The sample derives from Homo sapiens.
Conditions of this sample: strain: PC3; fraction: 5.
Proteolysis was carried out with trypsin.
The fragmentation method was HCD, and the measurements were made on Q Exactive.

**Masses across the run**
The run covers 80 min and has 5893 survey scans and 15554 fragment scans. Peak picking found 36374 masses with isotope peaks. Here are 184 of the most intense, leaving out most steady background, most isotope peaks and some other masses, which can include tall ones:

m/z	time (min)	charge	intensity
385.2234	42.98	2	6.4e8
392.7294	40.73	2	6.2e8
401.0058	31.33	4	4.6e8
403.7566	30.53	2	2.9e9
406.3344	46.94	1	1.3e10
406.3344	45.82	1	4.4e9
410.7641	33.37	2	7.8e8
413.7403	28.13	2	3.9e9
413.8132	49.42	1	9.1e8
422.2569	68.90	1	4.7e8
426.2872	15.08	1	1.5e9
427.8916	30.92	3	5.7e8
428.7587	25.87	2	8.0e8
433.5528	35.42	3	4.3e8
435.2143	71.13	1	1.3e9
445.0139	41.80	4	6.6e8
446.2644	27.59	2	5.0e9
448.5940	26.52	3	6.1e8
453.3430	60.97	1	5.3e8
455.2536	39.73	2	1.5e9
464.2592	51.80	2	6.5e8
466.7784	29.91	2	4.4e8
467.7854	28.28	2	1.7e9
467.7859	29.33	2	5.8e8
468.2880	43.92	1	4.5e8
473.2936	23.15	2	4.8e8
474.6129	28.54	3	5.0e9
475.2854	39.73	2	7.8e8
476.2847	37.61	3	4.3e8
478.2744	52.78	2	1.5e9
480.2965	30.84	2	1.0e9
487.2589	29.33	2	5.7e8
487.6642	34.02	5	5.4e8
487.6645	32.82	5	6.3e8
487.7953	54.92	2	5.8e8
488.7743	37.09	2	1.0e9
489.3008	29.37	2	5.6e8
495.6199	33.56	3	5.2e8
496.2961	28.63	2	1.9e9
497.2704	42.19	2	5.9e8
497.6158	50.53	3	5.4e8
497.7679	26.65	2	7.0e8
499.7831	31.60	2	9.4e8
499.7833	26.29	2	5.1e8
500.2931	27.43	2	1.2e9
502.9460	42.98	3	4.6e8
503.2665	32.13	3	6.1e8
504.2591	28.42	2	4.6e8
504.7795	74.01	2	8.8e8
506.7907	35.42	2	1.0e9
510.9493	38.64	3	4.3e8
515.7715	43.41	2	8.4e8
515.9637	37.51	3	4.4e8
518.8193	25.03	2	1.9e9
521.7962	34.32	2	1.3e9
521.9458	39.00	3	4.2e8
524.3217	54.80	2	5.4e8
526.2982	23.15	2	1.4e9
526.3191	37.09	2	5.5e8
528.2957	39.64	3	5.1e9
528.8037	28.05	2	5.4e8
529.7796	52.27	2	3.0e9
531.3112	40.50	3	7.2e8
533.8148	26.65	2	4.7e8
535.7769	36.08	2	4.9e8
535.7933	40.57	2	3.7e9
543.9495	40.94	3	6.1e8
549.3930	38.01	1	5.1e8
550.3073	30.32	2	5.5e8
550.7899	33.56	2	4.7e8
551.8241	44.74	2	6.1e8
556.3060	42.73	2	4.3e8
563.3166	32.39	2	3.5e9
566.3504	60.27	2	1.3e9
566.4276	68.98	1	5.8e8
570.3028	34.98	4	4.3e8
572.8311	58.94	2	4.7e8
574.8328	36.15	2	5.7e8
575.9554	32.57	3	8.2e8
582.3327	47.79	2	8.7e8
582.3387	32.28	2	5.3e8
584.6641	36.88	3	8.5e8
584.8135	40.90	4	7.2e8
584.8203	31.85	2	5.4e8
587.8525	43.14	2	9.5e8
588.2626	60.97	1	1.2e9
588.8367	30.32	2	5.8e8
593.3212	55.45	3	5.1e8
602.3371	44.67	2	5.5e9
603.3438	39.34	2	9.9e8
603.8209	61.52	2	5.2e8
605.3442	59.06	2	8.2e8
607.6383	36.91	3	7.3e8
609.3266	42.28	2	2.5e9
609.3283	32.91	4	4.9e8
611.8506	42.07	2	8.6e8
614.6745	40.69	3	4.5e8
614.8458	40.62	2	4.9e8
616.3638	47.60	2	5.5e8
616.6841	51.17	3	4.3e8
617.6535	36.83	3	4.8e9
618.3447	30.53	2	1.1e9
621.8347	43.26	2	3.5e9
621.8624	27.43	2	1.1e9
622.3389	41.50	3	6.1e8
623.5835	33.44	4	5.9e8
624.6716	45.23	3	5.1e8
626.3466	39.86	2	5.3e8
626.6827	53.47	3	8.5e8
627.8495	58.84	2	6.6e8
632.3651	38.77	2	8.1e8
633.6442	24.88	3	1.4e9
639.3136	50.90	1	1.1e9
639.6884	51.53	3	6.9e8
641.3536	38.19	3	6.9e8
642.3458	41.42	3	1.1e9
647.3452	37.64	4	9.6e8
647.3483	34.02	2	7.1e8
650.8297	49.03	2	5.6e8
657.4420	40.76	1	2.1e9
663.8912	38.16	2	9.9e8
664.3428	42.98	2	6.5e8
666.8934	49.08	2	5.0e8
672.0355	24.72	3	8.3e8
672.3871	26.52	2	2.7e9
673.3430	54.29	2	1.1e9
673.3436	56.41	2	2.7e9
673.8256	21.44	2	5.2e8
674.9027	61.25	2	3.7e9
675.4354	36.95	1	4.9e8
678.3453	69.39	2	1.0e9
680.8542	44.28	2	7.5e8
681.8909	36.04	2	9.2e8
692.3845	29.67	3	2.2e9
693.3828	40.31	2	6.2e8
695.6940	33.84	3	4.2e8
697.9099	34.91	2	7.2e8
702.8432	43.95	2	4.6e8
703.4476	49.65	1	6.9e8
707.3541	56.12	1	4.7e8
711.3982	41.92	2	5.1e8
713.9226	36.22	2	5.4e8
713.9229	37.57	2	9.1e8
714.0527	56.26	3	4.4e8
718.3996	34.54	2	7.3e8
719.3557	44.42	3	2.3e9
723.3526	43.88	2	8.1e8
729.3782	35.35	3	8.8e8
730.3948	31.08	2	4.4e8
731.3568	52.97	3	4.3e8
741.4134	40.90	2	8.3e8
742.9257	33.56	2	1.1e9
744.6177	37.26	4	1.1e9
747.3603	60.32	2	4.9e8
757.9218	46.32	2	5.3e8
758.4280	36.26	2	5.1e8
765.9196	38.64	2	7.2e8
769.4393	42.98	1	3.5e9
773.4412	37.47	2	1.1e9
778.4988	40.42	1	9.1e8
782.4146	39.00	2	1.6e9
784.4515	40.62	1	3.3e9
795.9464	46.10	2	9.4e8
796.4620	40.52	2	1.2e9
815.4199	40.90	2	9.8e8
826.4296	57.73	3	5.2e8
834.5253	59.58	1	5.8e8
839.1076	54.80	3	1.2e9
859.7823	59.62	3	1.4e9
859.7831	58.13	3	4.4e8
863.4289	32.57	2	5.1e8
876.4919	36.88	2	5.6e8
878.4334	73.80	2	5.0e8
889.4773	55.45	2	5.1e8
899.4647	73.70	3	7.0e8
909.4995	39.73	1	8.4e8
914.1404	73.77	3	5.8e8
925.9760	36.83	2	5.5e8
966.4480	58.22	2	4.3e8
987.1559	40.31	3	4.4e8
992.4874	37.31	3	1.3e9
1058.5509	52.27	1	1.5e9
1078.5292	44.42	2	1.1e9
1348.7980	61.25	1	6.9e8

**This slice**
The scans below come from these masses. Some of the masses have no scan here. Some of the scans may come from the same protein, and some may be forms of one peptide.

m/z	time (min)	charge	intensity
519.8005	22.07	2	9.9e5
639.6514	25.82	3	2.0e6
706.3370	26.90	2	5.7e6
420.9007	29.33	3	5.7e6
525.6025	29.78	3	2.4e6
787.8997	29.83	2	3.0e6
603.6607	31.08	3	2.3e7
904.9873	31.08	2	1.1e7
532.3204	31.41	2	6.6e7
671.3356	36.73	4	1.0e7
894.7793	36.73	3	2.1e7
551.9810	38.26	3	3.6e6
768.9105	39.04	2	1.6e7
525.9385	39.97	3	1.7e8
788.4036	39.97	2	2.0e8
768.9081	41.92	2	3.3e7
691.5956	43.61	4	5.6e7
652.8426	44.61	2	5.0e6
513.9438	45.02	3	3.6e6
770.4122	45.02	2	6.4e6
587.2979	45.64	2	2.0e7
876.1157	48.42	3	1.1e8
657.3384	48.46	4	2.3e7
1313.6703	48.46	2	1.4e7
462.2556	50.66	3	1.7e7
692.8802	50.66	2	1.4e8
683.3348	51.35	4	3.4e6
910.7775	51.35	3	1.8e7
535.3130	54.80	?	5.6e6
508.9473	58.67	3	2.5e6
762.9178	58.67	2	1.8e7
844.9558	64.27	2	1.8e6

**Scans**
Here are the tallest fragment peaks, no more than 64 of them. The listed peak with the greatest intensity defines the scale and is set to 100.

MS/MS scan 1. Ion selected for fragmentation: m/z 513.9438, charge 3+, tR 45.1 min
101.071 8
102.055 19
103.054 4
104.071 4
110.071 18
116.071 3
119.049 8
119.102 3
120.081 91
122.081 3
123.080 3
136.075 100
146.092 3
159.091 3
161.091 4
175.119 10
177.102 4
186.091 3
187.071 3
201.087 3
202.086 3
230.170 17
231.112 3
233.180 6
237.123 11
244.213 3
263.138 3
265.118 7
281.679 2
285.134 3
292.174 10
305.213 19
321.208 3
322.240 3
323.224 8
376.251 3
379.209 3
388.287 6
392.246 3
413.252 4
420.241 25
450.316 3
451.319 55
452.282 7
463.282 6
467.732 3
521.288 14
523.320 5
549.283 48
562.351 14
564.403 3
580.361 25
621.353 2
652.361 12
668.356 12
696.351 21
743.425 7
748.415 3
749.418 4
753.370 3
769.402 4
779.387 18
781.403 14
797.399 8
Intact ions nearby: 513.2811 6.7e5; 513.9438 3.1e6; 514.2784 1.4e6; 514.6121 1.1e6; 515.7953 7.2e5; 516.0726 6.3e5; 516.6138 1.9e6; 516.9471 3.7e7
Peaks accounted for: y1 +K(tmtpro) 451.319; y2 +E 580.361; y3 +Y 743.425; b1 +(tmtpro)-D 420.241; b2 +E 549.283; b3 +F 696.351; b4 +T 797.399; y2-H2O 562.351; y2-H2O++ 281.679; b4-H2O 779.387; a1 392.246; a2 521.288; a3 668.356; a4 769.402; int(TY-CO) 237.123; int(TY) 265.118; immonium E 102.055; immonium F 120.081; immonium Y 136.075; intact tag 305.213
Best hit: (tmtpro)-DEFTYEK(tmtpro) - 98%
Source protein: E3 ubiquitin-protein ligase RNF13 (RNF13, O43567)

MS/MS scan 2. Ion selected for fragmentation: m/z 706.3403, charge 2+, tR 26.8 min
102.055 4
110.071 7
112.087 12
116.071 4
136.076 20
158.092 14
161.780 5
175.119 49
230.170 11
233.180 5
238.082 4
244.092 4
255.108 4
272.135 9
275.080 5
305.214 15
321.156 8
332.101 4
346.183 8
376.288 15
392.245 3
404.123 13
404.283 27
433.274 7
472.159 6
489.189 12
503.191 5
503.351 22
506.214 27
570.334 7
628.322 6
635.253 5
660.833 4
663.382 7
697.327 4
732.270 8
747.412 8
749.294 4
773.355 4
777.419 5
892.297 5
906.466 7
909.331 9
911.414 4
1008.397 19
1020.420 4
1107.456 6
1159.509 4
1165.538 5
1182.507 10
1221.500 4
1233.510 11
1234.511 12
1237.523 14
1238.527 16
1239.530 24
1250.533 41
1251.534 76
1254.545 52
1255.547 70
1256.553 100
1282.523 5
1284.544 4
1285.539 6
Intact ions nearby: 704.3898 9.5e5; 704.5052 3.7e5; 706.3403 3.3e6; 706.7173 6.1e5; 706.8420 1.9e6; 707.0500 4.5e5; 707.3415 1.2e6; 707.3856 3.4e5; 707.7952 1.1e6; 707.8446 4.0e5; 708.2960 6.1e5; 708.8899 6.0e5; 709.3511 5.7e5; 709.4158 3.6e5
Peaks accounted for: y1 +R 175.119; y3 +GN 346.183; y4 +C(cam) 506.214; y5 +E 635.253; y6 +N 749.294; y7 +C(cam) 909.331; y8 +V 1008.397; b1 +(tmtpro)-V 404.283; b2 +V 503.351; b3 +C(cam) 663.382; b4 +N 777.419; b5 +E 906.466; y1-NH3 158.092; y2-NH3 272.135; y4-NH3 489.189; y6-NH3 732.270; y7-NH3 892.297; a1 376.288; int(C(cam)GN) 332.101; int(C(cam)NE) 404.123; int(VC(cam)NE) 503.191; immonium E 102.055; immonium R-NH3 112.087; intact tag 305.214
Best hit: (tmtpro)-VVC(cam)NEC(cam)GNR - 99%
Source protein: Transcription elongation factor A protein 1 (TCEA1, P23193) (or a close relative)

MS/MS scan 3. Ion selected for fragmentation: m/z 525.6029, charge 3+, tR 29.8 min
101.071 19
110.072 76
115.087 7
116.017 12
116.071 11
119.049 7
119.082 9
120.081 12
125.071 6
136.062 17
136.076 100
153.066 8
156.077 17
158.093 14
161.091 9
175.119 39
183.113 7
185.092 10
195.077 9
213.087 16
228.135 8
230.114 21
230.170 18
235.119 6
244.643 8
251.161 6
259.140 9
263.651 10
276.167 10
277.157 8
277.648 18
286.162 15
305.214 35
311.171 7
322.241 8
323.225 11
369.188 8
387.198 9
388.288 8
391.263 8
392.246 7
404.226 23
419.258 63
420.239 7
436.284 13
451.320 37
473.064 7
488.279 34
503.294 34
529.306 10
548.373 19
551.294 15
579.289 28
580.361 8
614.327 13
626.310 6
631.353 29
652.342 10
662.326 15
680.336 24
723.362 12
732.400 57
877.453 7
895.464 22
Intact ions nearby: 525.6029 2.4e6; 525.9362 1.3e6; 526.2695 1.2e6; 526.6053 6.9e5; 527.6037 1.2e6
Peaks accounted for: y1 +R 175.119; y2 +T 276.167; y3 +Q 404.226; y4 +V 503.294; y5 +Q 631.353; y6 +T 732.400; y7 +Y 895.464; b1 +(tmtpro)-N 419.258; b2 +C(cam) 579.289; b3 +T 680.336; y1-NH3 158.093; y2-NH3 259.140; y3-NH3 387.198; y5-NH3 614.327; y7-H2O 877.453; b3-H2O 662.326; a1 391.263; a2 551.294; a3 652.342; int(QV) 228.135; int(TQ) 230.114; immonium Q 101.071; immonium Y 136.076; intact tag 305.214
Best hit: (tmtpro)-NC(cam)TYTQVQTR - 99%
Source protein: Transcription elongation factor A protein 1 (TCEA1, P23193) (or a close relative)

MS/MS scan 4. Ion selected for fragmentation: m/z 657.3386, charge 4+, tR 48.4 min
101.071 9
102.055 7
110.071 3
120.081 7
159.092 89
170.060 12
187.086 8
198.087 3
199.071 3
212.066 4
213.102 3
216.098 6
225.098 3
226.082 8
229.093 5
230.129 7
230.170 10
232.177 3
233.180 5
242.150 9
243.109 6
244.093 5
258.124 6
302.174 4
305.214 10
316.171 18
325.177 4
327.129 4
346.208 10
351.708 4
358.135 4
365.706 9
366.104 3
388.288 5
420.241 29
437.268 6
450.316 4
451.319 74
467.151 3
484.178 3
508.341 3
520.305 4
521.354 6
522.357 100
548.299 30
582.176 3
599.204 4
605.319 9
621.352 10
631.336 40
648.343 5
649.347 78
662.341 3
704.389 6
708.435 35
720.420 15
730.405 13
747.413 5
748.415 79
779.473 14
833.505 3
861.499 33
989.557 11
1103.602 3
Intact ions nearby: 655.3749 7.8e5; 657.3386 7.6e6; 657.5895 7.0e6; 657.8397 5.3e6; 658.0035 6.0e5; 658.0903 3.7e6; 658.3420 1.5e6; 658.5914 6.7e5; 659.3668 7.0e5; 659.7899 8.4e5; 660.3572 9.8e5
Peaks accounted for: y1 +K(tmtpro) 451.319; y2 +A 522.357; y3 +W 708.435; y4 +A 779.473; b1 +(tmtpro)-D 420.241; b2 +Q 548.299; b3 +T 649.347; b4 +V 748.415; b5 +I 861.499; b6 +Q 989.557; b7 +N 1103.602; y3-NH3++ 346.208; b3-H2O 631.336; b4-H2O 730.405; a2 520.305; a3 621.352; a4 720.420; a5 833.505; int(NT-H2O) 198.087; int(NT) 216.098; int(NE-H2O) 226.082; int(NN) 229.093; int(AW-CO) 230.129; int(IQ) 242.150; int(QN) 243.109; int(NE) 244.093; int(AW) 258.124; int(NNE) 358.135; immonium Q 101.071; immonium E 102.055; immonium W 159.092; intact tag 305.214
Best hit: (tmtpro)-DQTVIQNTDGNNNEAWAK(tmtpro) - 99%
Source protein: Serotransferrin (TF, Q29443, Bos taurus), a common contaminant

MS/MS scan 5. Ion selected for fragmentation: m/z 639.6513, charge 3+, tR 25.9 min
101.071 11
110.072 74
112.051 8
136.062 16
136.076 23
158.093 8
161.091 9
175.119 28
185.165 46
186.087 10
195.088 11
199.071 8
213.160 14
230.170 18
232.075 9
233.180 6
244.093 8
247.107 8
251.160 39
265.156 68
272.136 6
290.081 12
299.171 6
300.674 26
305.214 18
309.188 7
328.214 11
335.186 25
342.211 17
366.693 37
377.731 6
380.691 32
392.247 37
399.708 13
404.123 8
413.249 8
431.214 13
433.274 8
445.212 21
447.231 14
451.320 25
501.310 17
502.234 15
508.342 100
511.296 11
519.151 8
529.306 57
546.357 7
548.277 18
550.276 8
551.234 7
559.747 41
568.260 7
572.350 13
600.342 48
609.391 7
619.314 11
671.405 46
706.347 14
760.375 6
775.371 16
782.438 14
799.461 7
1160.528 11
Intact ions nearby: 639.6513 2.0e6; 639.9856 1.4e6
Peaks accounted for: y1 +K(tmtpro) 451.320; y2 +G 508.342; y3 +Y 671.405; y4 +Q 799.461; b1 +(tmtpro)-S 392.247; b2 +H 529.306; b2++ 265.156; b3 +A 600.342; b3++ 300.674; b4 +C(cam) 760.375; b4++ 380.691; b5++ +E 445.212; b6++ +N 502.234; b7++ +D 559.747; y4-NH3 782.438; b2-H2O 511.296; b7-NH3++ 551.234; a2 501.310; a3 572.350; int(AC(cam)) 232.075; int(EN) 244.093; int(C(cam)E) 290.081; int(C(cam)EN) 404.123; int(C(cam)END) 519.151; immonium Q 101.071; immonium H 110.072; immonium Y 136.076; intact tag 305.214
Best hit: (tmtpro)-SHAC(cam)ENDQYGK(tmtpro) - 99%
Source protein: Prolow-density lipoprotein receptor-related protein 1 (LRP1, Q07954)

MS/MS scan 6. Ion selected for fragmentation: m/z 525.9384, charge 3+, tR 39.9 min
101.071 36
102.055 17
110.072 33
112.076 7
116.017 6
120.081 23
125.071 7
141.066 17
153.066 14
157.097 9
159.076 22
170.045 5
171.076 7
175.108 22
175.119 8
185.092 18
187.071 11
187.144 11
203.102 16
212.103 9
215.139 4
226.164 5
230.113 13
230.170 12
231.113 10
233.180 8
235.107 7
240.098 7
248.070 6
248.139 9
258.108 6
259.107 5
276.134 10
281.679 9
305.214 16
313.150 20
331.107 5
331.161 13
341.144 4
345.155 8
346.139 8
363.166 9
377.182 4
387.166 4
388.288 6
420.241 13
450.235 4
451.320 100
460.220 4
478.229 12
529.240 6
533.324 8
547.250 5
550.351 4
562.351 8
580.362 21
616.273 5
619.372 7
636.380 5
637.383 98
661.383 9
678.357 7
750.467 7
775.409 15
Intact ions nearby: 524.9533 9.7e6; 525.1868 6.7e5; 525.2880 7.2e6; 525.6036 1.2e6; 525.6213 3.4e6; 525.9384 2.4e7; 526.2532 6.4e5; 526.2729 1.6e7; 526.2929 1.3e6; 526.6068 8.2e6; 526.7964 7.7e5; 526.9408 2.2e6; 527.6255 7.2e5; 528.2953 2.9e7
Peaks accounted for: y1 +K(tmtpro) 451.320; y1++ 226.164; y2 +E 580.362; y3 +G 637.383; y4 +L 750.467; b2 +TT 203.102; b3 +Q 331.161; b4 +F 478.229; y2-H2O 562.351; y2-H2O++ 281.679; y3-H2O 619.372; y9-H2O++ 678.357; b2-H2O 185.092; b3-H2O 313.150; b4-H2O 460.220; b5-H2O 547.250; a2 175.108; a4 450.235; int(GE-CO) 159.076; int(GE) 187.071; int(TL-CO) 187.144; int(TQ-H2O) 212.103; int(TL) 215.139; int(TQ) 230.113; int(FS) 235.107; int(SC(cam)) 248.070; int(QF-CO) 248.139; int(QF) 276.134; int(QFS-H2O) 345.155; int(QFS) 363.166; int(TQF) 377.182; immonium Q 101.071; immonium E 102.055; immonium F 120.081; intact tag 305.214
Best hit: TTQFSC(cam)TLGEK(tmtpro) - 99%
Source protein: Fatty acid-binding protein 5 (FABP5, Q01469)

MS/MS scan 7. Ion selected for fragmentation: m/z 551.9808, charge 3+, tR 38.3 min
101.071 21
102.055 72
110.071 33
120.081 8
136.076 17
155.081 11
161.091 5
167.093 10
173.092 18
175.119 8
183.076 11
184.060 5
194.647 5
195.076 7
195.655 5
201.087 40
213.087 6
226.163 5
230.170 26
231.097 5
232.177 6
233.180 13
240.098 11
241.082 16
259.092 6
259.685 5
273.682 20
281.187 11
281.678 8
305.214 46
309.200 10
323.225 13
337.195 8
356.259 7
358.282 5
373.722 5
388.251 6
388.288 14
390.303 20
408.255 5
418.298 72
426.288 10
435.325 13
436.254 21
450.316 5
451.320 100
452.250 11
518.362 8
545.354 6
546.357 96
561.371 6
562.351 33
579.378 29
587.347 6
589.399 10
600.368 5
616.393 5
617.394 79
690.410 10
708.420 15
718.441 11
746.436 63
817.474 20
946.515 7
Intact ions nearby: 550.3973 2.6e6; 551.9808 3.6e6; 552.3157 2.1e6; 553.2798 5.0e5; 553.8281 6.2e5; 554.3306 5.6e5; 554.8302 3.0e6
Peaks accounted for: y1 +K(tmtpro) 451.320; y1++ 226.163; y2 +Q 579.378; y3 +E 708.420; b1 +(tmtpro)-L 418.298; b2 +Q 546.357; b3 +A 617.394; b4 +E 746.436; b5 +A 817.474; b6 +E 946.515; y2-H2O 561.371; y2-NH3 562.351; y2-NH3++ 281.678; y3-H2O 690.410; b3-NH3 600.368; a1 390.303; a2 518.362; a3 589.399; a4 718.441; int(AE-CO) 173.092; int(AE-H2O) 183.076; int(AE) 201.087; int(EE-CO) 231.097; int(EE-H2O) 241.082; int(EE) 259.092; immonium Q 101.071; immonium E 102.055; intact tag 305.214
Best hit: (tmtpro)-LQAEAEEQK(tmtpro) - 99%
Source protein: LIM domain only protein 7 (LMO7, Q8WWI1)

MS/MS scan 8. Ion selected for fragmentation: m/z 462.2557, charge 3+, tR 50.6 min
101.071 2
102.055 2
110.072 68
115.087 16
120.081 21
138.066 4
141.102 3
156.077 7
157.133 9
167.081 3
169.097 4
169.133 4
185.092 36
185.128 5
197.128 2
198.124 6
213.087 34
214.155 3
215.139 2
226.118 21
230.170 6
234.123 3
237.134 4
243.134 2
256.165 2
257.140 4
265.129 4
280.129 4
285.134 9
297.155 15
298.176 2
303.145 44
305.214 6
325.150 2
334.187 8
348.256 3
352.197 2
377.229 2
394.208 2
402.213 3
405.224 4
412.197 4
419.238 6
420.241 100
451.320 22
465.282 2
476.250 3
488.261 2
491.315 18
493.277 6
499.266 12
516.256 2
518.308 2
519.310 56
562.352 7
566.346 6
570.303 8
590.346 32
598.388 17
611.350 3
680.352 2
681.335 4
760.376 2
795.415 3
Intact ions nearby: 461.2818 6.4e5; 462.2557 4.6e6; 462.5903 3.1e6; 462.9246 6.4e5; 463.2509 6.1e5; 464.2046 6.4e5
Peaks accounted for: y2 +HF 303.145; y3 +V 402.213; y4 +P 499.266; y5 +A 570.303; y7 +PQ 795.415; b1 +(tmtpro)-D 420.241; b2 +V 519.310; b3 +A 590.346; y2-H2O 285.134; y6-NH3 681.335; a2 491.315; a3 562.352; int(AP-CO) 141.102; int(AP) 169.097; int(PV-CO) 169.133; int(PV) 197.128; int(PQ-CO) 198.124; int(PQ) 226.118; int(VH) 237.134; int(APQ) 297.155; int(PVH) 334.187; int(PQAP) 394.208; int(APVH) 405.224; int(PQAPV) 493.277; immonium Q 101.071; immonium H 110.072; immonium F 120.081; intact tag 305.214
Best hit: (tmtpro)-DVAPQAPVHF - 99%
Source protein: Adenosine 5'-monophosphoramidase HINT2 (HINT2, Q9BX68)

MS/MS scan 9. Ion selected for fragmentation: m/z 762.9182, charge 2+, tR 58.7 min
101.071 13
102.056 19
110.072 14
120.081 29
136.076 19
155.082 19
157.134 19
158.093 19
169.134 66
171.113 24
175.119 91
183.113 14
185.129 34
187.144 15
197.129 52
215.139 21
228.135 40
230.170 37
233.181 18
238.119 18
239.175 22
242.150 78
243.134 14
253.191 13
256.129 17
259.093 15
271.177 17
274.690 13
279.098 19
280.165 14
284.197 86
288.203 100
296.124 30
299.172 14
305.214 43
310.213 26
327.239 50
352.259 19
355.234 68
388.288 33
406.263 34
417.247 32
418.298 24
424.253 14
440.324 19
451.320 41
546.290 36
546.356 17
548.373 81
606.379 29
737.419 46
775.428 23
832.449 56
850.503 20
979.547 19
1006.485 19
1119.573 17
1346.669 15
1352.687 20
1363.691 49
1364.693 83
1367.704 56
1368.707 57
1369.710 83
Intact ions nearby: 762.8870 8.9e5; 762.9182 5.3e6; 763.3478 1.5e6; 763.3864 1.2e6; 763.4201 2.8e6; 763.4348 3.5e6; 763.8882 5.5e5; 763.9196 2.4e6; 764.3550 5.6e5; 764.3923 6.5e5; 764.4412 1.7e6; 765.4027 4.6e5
Peaks accounted for: y1 +R 175.119; y2 +I 288.203; y3 +E 417.247; y4 +E 546.290; y8 1006.485; y9 +L 1119.573; b1 +(tmtpro)-T 406.263; b3 +LS 606.379; b4 +M 737.419; b5 +I 850.503; b6 +E 979.547; y1-NH3 158.093; y2-NH3 271.177; immonium E 102.056; intact tag 305.214
Best hit: (tmtpro)-TLSMIEEEIR - 99%
Source protein: PALM2-AKAP2 fusion protein (PALM2AKAP2, Q9Y2D5)

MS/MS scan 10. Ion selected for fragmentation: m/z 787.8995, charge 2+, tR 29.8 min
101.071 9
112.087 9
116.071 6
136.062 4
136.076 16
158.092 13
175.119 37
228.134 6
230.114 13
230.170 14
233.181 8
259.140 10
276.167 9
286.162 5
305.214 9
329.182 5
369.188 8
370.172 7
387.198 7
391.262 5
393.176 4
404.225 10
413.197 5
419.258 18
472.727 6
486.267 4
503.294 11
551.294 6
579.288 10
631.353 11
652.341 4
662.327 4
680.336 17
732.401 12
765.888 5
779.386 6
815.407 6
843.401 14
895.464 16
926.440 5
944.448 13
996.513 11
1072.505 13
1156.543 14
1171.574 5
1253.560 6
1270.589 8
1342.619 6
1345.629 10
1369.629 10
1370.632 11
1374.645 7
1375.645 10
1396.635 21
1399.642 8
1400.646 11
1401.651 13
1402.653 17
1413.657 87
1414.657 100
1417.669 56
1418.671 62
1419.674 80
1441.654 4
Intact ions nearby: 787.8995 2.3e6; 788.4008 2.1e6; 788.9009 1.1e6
The same neutral mass as scan 3, at another charge and at about the same time. Recurring here: scan 3's b3, y1, y2, y3, y4, y5, y6 and y7.
Peaks accounted for: y1 +R 175.119; y2 +T 276.167; y3 +Q 404.225; y4 +V 503.294; y5 +Q 631.353; y6 +T 732.401; y7 +Y 895.464; y8 +T 996.513; y9 +C(cam) 1156.543; b1 +(tmtpro)-N 419.258; b2 +C(cam) 579.288; b3 +T 680.336; b4 +Y 843.401; b5 +T 944.448; b6 +Q 1072.505; b7 +V 1171.574; y1-NH3 158.092; y2-NH3 259.140; y3-NH3 387.198; y4-NH3 486.267; b3-H2O 662.327; b5-H2O 926.440; a1 391.262; a2 551.294; a3 652.341; a4 815.407; precursor-NH3++ 779.386; int(TQV) 329.182; int(YTQ) 393.176; immonium Q 101.071; immonium R-NH3 112.087; immonium Y 136.076; intact tag 305.214
Best hit: (tmtpro)-NC(cam)TYTQVQTR - 99%
Source protein: Transcription elongation factor A protein 1 (TCEA1, P23193) (or a close relative)

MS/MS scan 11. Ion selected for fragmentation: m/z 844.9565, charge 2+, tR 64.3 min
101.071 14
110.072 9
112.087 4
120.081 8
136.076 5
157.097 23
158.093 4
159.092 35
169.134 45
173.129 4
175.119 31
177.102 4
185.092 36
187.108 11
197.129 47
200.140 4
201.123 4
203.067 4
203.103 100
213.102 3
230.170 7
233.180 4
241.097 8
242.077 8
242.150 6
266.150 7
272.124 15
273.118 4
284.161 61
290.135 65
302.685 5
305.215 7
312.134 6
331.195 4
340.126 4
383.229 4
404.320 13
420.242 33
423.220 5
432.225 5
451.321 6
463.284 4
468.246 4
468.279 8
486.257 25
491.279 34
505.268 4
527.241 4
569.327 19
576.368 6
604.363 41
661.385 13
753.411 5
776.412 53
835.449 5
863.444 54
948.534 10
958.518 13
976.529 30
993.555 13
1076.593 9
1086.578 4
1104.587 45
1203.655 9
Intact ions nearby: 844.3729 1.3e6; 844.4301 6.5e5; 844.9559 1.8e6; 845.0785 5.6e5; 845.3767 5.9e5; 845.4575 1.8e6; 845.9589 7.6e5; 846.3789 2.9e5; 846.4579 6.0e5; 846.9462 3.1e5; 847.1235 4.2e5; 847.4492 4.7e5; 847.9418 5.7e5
Peaks accounted for: y2 +PS 203.103; y3 +S 290.135; y5 +PV 486.257; b1 +(tmtpro)-D 420.242; b2 +A 491.279; b3 +L 604.363; b4 +G 661.385; b5 +D 776.412; b6 +S 863.444; b7 +L 976.529; b8 +Q 1104.587; b9 +V 1203.655; y2-H2O 185.092; y3-H2O 272.124; y5-H2O 468.246; b7-H2O 958.518; b8-H2O 1086.578; a2 463.284; a3 576.368; a6 835.449; a7 948.534; a8 1076.593; int(VP-CO) 169.134; int(SL-CO) 173.129; int(VS) 187.108; int(VP) 197.129; int(SL) 201.123; int(DS) 203.067; int(LQ) 242.150; int(PVS-H2O) 266.150; int(PVS) 284.161; int(VPVS) 383.229; immonium Q 101.071; intact tag 305.215
Best hit: (tmtpro)-DALGDSLQVPVSPS - 99%
Source protein: PALM2-AKAP2 fusion protein (PALM2AKAP2, Q9Y2D5)

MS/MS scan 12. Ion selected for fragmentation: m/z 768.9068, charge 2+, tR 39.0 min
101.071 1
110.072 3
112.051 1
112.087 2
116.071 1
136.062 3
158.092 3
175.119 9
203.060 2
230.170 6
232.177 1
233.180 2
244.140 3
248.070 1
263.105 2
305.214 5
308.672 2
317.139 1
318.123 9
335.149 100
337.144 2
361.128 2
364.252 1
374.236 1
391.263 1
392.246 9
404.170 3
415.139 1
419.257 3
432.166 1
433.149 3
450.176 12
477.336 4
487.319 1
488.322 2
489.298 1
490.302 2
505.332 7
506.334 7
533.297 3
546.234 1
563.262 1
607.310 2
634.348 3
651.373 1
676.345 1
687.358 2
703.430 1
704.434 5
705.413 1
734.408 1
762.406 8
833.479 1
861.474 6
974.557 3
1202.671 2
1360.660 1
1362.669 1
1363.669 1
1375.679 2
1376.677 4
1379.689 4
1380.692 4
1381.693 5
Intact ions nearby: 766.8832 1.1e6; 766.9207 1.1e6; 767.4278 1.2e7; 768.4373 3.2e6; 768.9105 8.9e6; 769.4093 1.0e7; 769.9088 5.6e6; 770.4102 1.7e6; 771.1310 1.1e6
Peaks accounted for: y1 +R 175.119; y2 +C(cam) 335.149; y3 +N(deam) 450.176; y4 +I 563.262; y5 +L 676.345; b1 +(tmtpro)-N 419.257; b2 +N 533.297; b3 +T 634.348; b4 +Q 762.406; b5 +V 861.474; b6 +L 974.557; b8 +IN(deam) 1202.671; y1-NH3 158.092; y2-H2O 317.139; y2-NH3 318.123; y3-H2O 432.166; y3-NH3 433.149; y4-NH3 546.234; a1 391.263; a4 734.408; a5 833.479; immonium Q 101.071; immonium R-NH3 112.087; intact tag 305.214
Best hit: (tmtpro)-NNTQVLIN(deam)C(cam)R - 99%
Source protein: Small nuclear ribonucleoprotein Sm D2 (SNRPD2, P62316)

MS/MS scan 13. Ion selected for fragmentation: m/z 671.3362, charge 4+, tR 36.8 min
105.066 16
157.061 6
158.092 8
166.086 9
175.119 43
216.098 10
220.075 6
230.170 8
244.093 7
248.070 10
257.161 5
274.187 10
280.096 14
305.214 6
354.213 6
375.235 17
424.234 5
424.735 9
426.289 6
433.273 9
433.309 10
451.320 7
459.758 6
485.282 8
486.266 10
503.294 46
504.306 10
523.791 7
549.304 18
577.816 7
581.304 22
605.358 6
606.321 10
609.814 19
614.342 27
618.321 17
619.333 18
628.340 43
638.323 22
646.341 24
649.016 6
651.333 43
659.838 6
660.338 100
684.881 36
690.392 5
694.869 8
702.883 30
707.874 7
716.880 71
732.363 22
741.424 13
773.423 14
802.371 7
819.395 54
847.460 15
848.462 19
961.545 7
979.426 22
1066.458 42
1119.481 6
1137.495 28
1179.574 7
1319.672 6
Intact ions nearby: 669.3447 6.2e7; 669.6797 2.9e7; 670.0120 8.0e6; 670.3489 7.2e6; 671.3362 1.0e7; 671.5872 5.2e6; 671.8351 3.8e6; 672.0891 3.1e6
Peaks accounted for: y1 +R 175.119; y2 +V 274.187; y3 +T 375.235; y4 +Q 503.294; y5 +D 618.321; y6 +N 732.363; y7 +S 819.395; y8 +C(cam) 979.426; y9 +S 1066.458; y10 +A 1137.495; b3++ +(tmtpro)-M(ox)VR 354.213; b5++ +PN 459.758; b6++ +Q 523.791; b7++ +D 581.304; b8++ +G 609.814; b9 +T 1319.672; b9++ 660.338; b10++ +L 716.880; b11++ +I 773.423; y1-NH3 158.092; y2-NH3 257.161; y4-H2O 485.282; y4-NH3 486.266; y7-NH3 802.371; y10-H2O 1119.481; b3-NH3 690.392; b9-H2O++ 651.333; b10-H2O++ 707.874; int(QD-CO) 216.098; int(SC(cam)-CO) 220.075; int(QD) 244.093; int(SC(cam)) 248.070; intact tag 305.214
Best hit: (tmtpro)-M(ox)VRPNQDGTLIASC(cam)SNDQTVR - 99%
Source protein: Platelet-activating factor acetylhydrolase IB subunit beta (PAFAH1B1, P43034)

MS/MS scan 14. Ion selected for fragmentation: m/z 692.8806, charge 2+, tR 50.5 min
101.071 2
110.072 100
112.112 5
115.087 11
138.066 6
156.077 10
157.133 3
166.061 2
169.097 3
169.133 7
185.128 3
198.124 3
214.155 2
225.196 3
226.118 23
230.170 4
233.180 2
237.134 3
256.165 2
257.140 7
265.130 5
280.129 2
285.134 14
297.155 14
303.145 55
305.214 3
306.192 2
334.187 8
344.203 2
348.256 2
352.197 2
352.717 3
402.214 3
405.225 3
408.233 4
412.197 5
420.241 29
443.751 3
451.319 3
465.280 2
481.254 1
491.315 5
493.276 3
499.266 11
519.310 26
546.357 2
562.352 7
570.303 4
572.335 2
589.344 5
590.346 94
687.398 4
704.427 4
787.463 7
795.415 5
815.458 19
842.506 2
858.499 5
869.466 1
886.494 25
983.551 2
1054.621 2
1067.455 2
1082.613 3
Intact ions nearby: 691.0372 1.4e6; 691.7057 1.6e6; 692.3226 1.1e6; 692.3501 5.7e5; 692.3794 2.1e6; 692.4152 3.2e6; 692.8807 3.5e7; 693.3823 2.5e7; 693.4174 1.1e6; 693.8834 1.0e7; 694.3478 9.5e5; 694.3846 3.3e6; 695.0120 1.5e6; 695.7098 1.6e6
The same neutral mass as scan 8, in a different charge state and at about the same time. Recurring here: that scan's b1, b2, b3, y2, y3, y4, y5 and y7.
Peaks accounted for: y2 +HF 303.145; y3 +V 402.214; y4 +P 499.266; y5 +A 570.303; y7 +PQ 795.415; b1 +(tmtpro)-D 420.241; b2 +V 519.310; b3 +A 590.346; b4 +P 687.398; b5 +Q 815.458; b6 +A 886.494; b7 +P 983.551; b8 +V 1082.613; y2-H2O 285.134; y4-H2O 481.254; b3-H2O 572.335; b6-NH3 869.466; a2 491.315; a3 562.352; a5 787.463; a6 858.499; a8 1054.621; int(AP) 169.097; int(PQ-CO) 198.124; int(PQ) 226.118; int(VH) 237.134; int(APQ) 297.155; int(PVH) 334.187; int(APVH) 405.225; int(PQAPV) 493.276; immonium Q 101.071; immonium H 110.072; intact tag 305.214
Best hit: (tmtpro)-DVAPQAPVHF - 99%
Source protein: Adenosine 5'-monophosphoramidase HINT2 (HINT2, Q9BX68)

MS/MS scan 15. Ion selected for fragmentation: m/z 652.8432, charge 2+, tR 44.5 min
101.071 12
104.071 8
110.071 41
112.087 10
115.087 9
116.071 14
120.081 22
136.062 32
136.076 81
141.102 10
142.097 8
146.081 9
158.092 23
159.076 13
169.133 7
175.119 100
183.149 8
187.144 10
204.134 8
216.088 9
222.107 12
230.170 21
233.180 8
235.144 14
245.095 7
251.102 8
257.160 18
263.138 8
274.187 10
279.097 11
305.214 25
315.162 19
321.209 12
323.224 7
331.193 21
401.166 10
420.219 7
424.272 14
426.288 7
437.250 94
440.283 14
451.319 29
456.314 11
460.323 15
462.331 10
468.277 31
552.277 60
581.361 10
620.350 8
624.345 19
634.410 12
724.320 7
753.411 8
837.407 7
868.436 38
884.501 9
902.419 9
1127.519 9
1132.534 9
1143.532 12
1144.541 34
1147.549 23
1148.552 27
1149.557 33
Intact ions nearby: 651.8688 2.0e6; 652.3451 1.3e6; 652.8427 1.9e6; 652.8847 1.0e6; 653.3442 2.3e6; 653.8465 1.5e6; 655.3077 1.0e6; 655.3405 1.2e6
Peaks accounted for: y1 +R 175.119; y2 +V 274.187; y3 +Y 437.250; y4 +D 552.277; y6 +GD 724.320; y7 +L 837.407; b1 +(tmtpro)-Y 468.277; b2 +L 581.361; b4 +GD 753.411; b5 +D 868.436; y1-NH3 158.092; y2-NH3 257.160; y3-NH3 420.219; a1 440.283; int(YV-CO) 235.144; int(DY-CO) 251.102; int(YV) 263.138; int(DY) 279.097; int(LGDD) 401.166; immonium R-NH3 112.087; immonium Y 136.076; intact tag 305.214
Best hit: (tmtpro)-YLGDDYVR - 99%
Source protein: Serotransferrin (TF, Q29443, Bos taurus), a common contaminant

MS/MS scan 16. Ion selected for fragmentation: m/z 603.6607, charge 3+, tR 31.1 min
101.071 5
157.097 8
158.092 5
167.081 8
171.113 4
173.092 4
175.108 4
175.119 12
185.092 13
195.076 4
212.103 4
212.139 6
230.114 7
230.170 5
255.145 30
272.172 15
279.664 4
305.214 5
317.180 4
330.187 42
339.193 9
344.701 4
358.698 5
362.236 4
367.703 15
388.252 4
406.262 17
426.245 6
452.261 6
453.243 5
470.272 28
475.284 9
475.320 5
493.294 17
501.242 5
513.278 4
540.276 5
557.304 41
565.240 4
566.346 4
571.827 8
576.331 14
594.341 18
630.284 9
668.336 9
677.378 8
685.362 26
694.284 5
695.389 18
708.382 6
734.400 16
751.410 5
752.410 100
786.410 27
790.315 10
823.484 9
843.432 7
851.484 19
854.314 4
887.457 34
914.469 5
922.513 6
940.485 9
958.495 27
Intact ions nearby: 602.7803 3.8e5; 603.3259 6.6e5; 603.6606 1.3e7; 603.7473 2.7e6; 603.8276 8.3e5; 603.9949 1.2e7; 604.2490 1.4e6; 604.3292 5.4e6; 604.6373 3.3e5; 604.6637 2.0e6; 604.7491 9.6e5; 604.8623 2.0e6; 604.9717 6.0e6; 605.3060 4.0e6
Peaks accounted for: y1 +R 175.119; y2 +P 272.172; y4 +PT 470.272; y5 +S 557.304; y6 +Q 685.362; y7 +T 786.410; y8 +T 887.457; y9 +A 958.495; b1 +(tmtpro)-T 406.262; b2 +S 493.294; b3 +T 594.341; b4 +T 695.389; b5 +G 752.410; b6 +V 851.484; b7 +A 922.513; y1-NH3 158.092; y2-NH3 255.145; y4-H2O 452.261; y4-NH3 453.243; y5-NH3 540.276; y6-NH3 668.336; y9-H2O 940.485; b2-H2O 475.284; b3-H2O 576.331; b4-H2O 677.378; b5-H2O 734.400; a3 566.346; a6 823.484; int(GV) 157.097; int(SP-H2O) 167.081; int(VA) 171.113; int(AT) 173.092; int(SP) 185.092; int(TQ-H2O) 212.103; int(TQ) 230.114; immonium Q 101.071; intact tag 305.214
Best hit: (tmtpro)-TSTTGVATTQSPTPR - 99%
Source protein: LIM domain only protein 7 (LMO7, Q8WWI1)

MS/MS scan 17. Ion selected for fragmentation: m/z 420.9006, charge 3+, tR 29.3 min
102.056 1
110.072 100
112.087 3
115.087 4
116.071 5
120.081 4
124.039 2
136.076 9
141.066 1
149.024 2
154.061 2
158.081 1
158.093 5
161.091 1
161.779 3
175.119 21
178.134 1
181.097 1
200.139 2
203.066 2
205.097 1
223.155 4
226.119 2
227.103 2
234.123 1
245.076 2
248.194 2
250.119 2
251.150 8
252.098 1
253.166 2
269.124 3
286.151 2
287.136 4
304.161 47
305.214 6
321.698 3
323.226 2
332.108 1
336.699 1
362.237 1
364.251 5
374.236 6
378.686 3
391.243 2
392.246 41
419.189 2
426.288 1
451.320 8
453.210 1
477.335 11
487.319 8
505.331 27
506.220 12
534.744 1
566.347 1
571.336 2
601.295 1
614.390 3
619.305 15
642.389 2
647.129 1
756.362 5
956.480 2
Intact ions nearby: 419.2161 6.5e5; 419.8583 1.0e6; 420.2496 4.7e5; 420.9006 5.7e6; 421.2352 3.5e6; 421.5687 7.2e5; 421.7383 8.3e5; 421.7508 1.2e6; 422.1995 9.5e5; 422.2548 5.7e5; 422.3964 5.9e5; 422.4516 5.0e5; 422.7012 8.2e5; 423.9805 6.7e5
Peaks accounted for: y1 +R 175.119; y2 +E 304.161; y3 +D 419.189; y4 +S 506.220; y5 +L 619.305; y6 +H 756.362; y6++ 378.686; b1 +(tmtpro)-S 392.246; b2 +I 505.331; b3 +H 642.389; b3++ 321.698; y1-NH3 158.093; y2-H2O 286.151; y2-NH3 287.136; y5-H2O 601.295; b2-H2O 487.319; a1 364.251; a2 477.335; a3 614.390; int(SD) 203.066; int(IH-CO) 223.155; int(DE) 245.076; int(IH) 251.150; int(SDE) 332.108; int(HLSD) 453.210; immonium E 102.056; immonium H 110.072; immonium R-NH3 112.087; intact tag 305.214
Best hit: (tmtpro)-SIHLSDER - 99%
Source protein: Prolow-density lipoprotein receptor-related protein 1 (LRP1, Q07954)

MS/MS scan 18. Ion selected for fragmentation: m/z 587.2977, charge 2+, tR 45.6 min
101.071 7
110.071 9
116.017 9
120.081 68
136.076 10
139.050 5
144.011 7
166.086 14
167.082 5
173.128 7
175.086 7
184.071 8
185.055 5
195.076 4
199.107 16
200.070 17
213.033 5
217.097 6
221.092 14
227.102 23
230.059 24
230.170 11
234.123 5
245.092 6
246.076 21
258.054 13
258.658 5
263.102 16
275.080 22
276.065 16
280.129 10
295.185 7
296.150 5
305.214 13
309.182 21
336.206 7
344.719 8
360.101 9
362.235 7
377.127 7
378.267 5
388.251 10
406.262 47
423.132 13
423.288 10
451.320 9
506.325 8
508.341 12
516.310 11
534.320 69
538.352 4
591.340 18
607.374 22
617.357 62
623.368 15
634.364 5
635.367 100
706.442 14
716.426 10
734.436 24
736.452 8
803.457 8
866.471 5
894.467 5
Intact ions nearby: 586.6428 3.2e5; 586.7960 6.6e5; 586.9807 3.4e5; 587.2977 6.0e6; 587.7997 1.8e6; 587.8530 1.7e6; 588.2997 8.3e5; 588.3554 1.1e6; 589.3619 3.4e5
Peaks accounted for: y1 +F 166.086; y2 +N 280.129; b1 +(tmtpro)-T 406.262; b2 +Q 534.320; b3 +T 635.367; b4 +V 734.436; b5 +C(cam) 894.467; y2-NH3 263.102; y3-NH3 423.132; b2-H2O 516.310; b3-H2O 617.357; b4-H2O 716.426; a1 378.267; a2 506.325; a3 607.374; a4 706.442; a5 866.471; int(C(cam)N) 275.080; immonium Q 101.071; immonium F 120.081; intact tag 305.214
Best hit: (tmtpro)-TQTVC(cam)NF - 99%
Source protein: Fatty acid-binding protein 5 (FABP5, Q01469) (or a close relative)

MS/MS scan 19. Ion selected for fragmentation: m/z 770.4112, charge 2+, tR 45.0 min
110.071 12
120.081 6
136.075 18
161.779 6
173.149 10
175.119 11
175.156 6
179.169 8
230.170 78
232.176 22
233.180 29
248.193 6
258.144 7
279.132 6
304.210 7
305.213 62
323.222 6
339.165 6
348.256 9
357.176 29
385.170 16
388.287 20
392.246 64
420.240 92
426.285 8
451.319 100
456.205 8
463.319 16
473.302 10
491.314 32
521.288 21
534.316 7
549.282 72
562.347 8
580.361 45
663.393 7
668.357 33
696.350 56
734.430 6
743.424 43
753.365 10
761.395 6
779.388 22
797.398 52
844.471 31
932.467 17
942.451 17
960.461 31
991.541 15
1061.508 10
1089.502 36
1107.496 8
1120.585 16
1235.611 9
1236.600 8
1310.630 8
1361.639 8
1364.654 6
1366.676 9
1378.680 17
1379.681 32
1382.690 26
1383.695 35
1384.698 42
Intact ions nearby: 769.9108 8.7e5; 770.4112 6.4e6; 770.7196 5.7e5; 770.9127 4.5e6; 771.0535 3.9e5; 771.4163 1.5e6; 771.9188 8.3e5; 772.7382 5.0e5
Same neutral mass as scan 1, in a different charge state and at about the same time. The peaks in common include scan 1's b1, b2, b3, b4, y1, y2 and y3.
Peaks accounted for: y1 +K(tmtpro) 451.319; y2 +E 580.361; y3 +Y 743.424; y4 +T 844.471; y5 +F 991.541; y6 +E 1120.585; b1 +(tmtpro)-D 420.240; b2 +E 549.282; b3 +F 696.350; b4 +T 797.398; b5 +Y 960.461; b6 +E 1089.502; y2-H2O 562.347; b4-H2O 779.388; b5-H2O 942.451; a1 392.246; a2 521.288; a3 668.357; a5 932.467; a6 1061.508; immonium F 120.081; immonium Y 136.075; intact tag 305.213
Best hit: (tmtpro)-DEFTYEK(tmtpro) - 99%
Source protein: E3 ubiquitin-protein ligase RNF13 (RNF13, O43567)

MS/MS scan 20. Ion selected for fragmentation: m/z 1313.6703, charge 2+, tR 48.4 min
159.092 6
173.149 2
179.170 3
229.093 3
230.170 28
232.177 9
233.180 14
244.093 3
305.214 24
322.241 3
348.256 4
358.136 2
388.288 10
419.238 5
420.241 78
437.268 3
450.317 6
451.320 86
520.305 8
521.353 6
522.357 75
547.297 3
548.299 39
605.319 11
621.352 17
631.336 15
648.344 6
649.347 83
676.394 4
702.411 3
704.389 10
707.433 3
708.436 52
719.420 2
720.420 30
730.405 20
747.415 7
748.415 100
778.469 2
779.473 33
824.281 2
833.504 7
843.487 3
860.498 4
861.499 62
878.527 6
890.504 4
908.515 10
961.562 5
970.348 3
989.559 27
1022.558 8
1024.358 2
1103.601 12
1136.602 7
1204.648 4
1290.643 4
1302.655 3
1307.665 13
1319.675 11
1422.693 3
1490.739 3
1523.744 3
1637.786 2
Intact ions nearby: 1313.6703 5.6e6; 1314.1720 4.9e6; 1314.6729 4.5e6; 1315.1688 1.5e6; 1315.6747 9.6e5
The same neutral mass as scan 4, at another charge and at about the same time. The peaks in common include scan 4's b4, b5, b6, b7, y1, y2, y3 and y4.
Peaks accounted for: y1 +K(tmtpro) 451.320; y2 +A 522.357; y3 +W 708.436; y4 +A 779.473; y5 +E 908.515; y6 +N 1022.558; y7 +N 1136.602; y9 +GN 1307.665; y10 +D 1422.693; y11 +T 1523.744; y12 +N 1637.786; b1 +(tmtpro)-D 420.241; b2 +Q 548.299; b3 +T 649.347; b4 +V 748.415; b5 +I 861.499; b6 +Q 989.559; b7 +N 1103.601; b8 +T 1204.648; b9 +D 1319.675; b11 +GN 1490.739; y5-H2O 890.504; y9-NH3 1290.643; b3-H2O 631.336; b4-H2O 730.405; b5-H2O 843.487; b9-NH3 1302.655; a2 520.305; a3 621.352; a4 720.420; a5 833.504; a6 961.562; int(NN) 229.093; int(NE) 244.093; int(NNE) 358.136; immonium W 159.092; intact tag 305.214
Best hit: (tmtpro)-DQTVIQNTDGNNNEAWAK(tmtpro) - 99%
Source protein: Serotransferrin (TF, Q29443, Bos taurus), a common contaminant

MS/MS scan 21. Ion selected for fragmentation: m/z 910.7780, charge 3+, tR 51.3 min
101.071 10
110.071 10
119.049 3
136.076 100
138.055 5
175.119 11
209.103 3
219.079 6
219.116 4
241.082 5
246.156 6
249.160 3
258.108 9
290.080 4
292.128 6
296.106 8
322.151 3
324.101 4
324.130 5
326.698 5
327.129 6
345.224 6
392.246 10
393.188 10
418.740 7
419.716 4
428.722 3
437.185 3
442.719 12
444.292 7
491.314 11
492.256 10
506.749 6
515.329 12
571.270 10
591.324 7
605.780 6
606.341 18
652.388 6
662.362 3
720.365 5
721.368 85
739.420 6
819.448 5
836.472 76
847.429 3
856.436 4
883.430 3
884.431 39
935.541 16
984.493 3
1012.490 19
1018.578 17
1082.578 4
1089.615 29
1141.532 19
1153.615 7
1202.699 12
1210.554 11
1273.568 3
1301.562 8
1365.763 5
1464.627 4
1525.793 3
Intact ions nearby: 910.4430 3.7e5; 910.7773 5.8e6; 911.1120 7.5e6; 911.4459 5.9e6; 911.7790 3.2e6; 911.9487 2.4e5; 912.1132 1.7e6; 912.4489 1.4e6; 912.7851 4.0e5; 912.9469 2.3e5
Peaks accounted for: y1 +R 175.119; y2 +A 246.156; y3 +V 345.224; y4 +V 444.292; y5 +A 515.329; y6 +H 652.388; y6++ 326.698; y7 +S 739.420; y8 +P 836.472; y8++ 418.740; y9 +V 935.541; y10 +M(ox) 1082.578; y11 +A 1153.615; b1 +(tmtpro)-S 392.246; b2 +V 491.314; b3 +D 606.341; b4 +D 721.368; b5 +Y 884.431; b6 +Q 1012.490; b7 +E 1141.532; b8 +C(cam) 1301.562; b9 +Y 1464.627; y8-NH3 819.448; y10-CH4SO 1018.578; y11-CH4SO 1089.615; y12-CH4SO 1202.699; y13-CH4SO 1365.763; y14-CH4SO 1525.793; a5 856.436; a6 984.493; a8 1273.568; int(HA) 209.103; int(AM(ox)) 219.079; int(QE) 258.108; int(EC(cam)) 290.080; int(YQ) 292.128; int(C(cam)Y-CO) 296.106; int(PSH) 322.151; int(C(cam)Y) 324.101; int(PSHA) 393.188; int(C(cam)YL) 437.185; int(PSHAV) 492.256; int(PSHAVV) 591.324; immonium Q 101.071; immonium H 110.071; immonium Y 136.076
Best hit: (tmtpro)-SVDDYQEC(cam)YLAM(ox)VPSHAVVAR - 99%
Source protein: Serotransferrin (TF, Q29443, Bos taurus), a common contaminant

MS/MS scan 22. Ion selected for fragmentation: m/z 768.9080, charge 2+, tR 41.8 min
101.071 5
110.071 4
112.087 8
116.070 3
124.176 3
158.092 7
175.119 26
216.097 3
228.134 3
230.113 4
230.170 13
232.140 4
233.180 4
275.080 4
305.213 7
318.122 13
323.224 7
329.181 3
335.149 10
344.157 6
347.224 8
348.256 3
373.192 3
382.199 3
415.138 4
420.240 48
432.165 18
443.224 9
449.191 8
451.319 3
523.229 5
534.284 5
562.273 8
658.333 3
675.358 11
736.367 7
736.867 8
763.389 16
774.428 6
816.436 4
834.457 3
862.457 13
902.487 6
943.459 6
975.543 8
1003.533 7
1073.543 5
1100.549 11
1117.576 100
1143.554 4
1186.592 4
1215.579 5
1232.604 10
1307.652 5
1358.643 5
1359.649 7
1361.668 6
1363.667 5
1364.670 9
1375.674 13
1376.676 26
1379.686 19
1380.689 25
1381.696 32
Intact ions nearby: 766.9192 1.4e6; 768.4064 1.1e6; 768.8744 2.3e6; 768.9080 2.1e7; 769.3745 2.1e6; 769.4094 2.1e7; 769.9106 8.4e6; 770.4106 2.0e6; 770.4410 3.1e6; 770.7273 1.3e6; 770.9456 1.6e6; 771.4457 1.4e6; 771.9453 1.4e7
Peaks accounted for: y1 +R 175.119; y2 +C(cam) 335.149; y3 +N 449.191; y4 +I 562.273; y5 +L 675.358; y6 +V 774.428; y7 +Q 902.487; y8 +T 1003.533; y9 +N 1117.576; b1 +(tmtpro)-N(deam) 420.240; b2 +N 534.284; b4 +TQ 763.389; b5 +V 862.457; b6 +L 975.543; y1-NH3 158.092; y2-NH3 318.122; y3-NH3 432.165; y5-NH3 658.333; y9-NH3 1100.549; a5 834.457; int(NT) 216.097; int(QV) 228.134; int(TQ) 230.113; int(NC(cam)) 275.080; int(TQV) 329.181; int(NTQ) 344.157; int(NTQV) 443.224; immonium Q 101.071; immonium R-NH3 112.087; intact tag 305.213
Best hit: (tmtpro)-N(deam)NTQVLINC(cam)R - 99%
Source protein: Small nuclear ribonucleoprotein Sm D2 (SNRPD2, P62316)

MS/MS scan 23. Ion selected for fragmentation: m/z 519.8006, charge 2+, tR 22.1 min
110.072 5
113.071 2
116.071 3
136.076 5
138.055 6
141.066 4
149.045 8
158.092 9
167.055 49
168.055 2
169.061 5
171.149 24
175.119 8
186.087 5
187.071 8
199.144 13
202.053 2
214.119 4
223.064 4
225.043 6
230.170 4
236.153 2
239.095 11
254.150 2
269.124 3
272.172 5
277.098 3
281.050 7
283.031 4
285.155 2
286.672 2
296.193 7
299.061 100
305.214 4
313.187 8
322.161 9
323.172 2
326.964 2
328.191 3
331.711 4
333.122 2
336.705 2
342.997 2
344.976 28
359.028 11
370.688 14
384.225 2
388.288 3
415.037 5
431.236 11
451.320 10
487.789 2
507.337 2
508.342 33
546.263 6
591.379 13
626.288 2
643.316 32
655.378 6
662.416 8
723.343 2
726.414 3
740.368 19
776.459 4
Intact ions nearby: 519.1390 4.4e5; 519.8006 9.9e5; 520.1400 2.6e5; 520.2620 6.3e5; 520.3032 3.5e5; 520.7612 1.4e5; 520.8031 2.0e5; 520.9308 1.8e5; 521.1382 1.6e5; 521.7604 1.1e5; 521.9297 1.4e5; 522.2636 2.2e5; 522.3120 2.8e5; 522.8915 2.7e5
Peaks accounted for: y1 +K(tmtpro) 451.320; y2 +G 508.342; y3 +M(ox) 655.378; y4 +A 726.414; b2 +VV 199.144; b3 +N 313.187; b4 +A 384.225; y3-CH4SO 591.379; y4-CH4SO 662.416; y5-CH4SO 776.459; a2 171.149; intact tag 305.214
Best hit: VVNAM(ox)GK(tmtpro) - 99%
Source protein: LIM and senescent cell antigen-like-containing domain protein 1 (LIMS1, P48059)

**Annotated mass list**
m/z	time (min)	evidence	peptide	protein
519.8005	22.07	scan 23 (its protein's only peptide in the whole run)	VVNAM(ox)GK(tmtpro)	LIMS1 (rests on one peptide)
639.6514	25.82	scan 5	(tmtpro)-SHAC(cam)ENDQYGK(tmtpro)	LRP1
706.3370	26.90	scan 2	(tmtpro)-VVC(cam)NEC(cam)GNR	TCEA1 (or a close relative)
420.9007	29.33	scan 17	(tmtpro)-SIHLSDER	LRP1
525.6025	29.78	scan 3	(tmtpro)-NC(cam)TYTQVQTR	TCEA1 (or a close relative)
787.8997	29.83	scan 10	(tmtpro)-NC(cam)TYTQVQTR	TCEA1 (or a close relative)
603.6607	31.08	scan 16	(tmtpro)-TSTTGVATTQSPTPR	LMO7
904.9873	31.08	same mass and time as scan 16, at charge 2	(tmtpro)-TSTTGVATTQSPTPR	LMO7
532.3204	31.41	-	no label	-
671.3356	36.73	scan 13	(tmtpro)-M(ox)VRPNQDGTLIASC(cam)SNDQTVR	PAFAH1B1
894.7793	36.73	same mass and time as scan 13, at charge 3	(tmtpro)-M(ox)VRPNQDGTLIASC(cam)SNDQTVR	PAFAH1B1
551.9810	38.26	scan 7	(tmtpro)-LQAEAEEQK(tmtpro)	LMO7
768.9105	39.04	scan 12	(tmtpro)-NNTQVLIN(deam)C(cam)R	SNRPD2
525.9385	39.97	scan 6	TTQFSC(cam)TLGEK(tmtpro)	FABP5
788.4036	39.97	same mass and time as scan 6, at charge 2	TTQFSC(cam)TLGEK(tmtpro)	FABP5
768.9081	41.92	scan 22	(tmtpro)-N(deam)NTQVLINC(cam)R	SNRPD2
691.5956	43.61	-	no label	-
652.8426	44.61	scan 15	(tmtpro)-YLGDDYVR	TF of Bos taurus, a contaminant
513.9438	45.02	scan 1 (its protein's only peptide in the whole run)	(tmtpro)-DEFTYEK(tmtpro)	RNF13 (rests on one peptide)
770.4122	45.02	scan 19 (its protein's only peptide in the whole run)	(tmtpro)-DEFTYEK(tmtpro)	RNF13 (rests on one peptide)
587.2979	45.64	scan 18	(tmtpro)-TQTVC(cam)NF	FABP5 (or a close relative)
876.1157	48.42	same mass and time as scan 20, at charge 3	(tmtpro)-DQTVIQNTDGNNNEAWAK(tmtpro)	TF of Bos taurus, a contaminant
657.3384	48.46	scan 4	(tmtpro)-DQTVIQNTDGNNNEAWAK(tmtpro)	TF of Bos taurus, a contaminant
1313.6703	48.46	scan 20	(tmtpro)-DQTVIQNTDGNNNEAWAK(tmtpro)	TF of Bos taurus, a contaminant
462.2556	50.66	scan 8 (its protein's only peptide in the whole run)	(tmtpro)-DVAPQAPVHF	HINT2 (rests on one peptide)
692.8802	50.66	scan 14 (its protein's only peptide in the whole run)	(tmtpro)-DVAPQAPVHF	HINT2 (rests on one peptide)
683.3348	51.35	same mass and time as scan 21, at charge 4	(tmtpro)-SVDDYQEC(cam)YLAM(ox)VPSHAVVAR	TF of Bos taurus, a contaminant
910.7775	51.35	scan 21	(tmtpro)-SVDDYQEC(cam)YLAM(ox)VPSHAVVAR	TF of Bos taurus, a contaminant
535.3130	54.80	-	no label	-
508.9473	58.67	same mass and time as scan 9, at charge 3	(tmtpro)-TLSMIEEEIR	PALM2AKAP2
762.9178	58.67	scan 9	(tmtpro)-TLSMIEEEIR	PALM2AKAP2
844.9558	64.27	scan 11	(tmtpro)-DALGDSLQVPVSPS	PALM2AKAP2

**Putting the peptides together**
- Scans 2, 3 and 10: 2 peptides of Transcription elongation factor A protein 1 (TCEA1, P23193). These scans cover residues 270-279 and 289-297 of its 301 residues. Each could also come from a close relative.
- Scans 4, 15, 20 and 21: 3 peptides of Serotransferrin (TF, Q29443, Bos taurus), a common contaminant. These scans cover residues 257-277, 561-578 and 675-682 of its 704 residues.
- Scans 5 and 17: 2 peptides of Prolow-density lipoprotein receptor-related protein 1 (LRP1, Q07954). These scans cover residues 475-485 and 2211-2218 of its 4544 residues.
- Scans 6 and 18: 2 peptides of Fatty acid-binding protein 5 (FABP5, Q01469). These scans cover residues 62-72 and 83-89 of its 135 residues. 1 of the peptides could also come from a close relative.
- Scans 7 and 16: 2 peptides of LIM domain only protein 7 (LMO7, Q8WWI1). These scans cover residues 1363-1371 and 1576-1590 of its 1683 residues.
- Scans 9 and 11: 2 peptides of PALM2-AKAP2 fusion protein (PALM2AKAP2, Q9Y2D5). These scans cover residues 372-385 and 949-958 of its 1103 residues.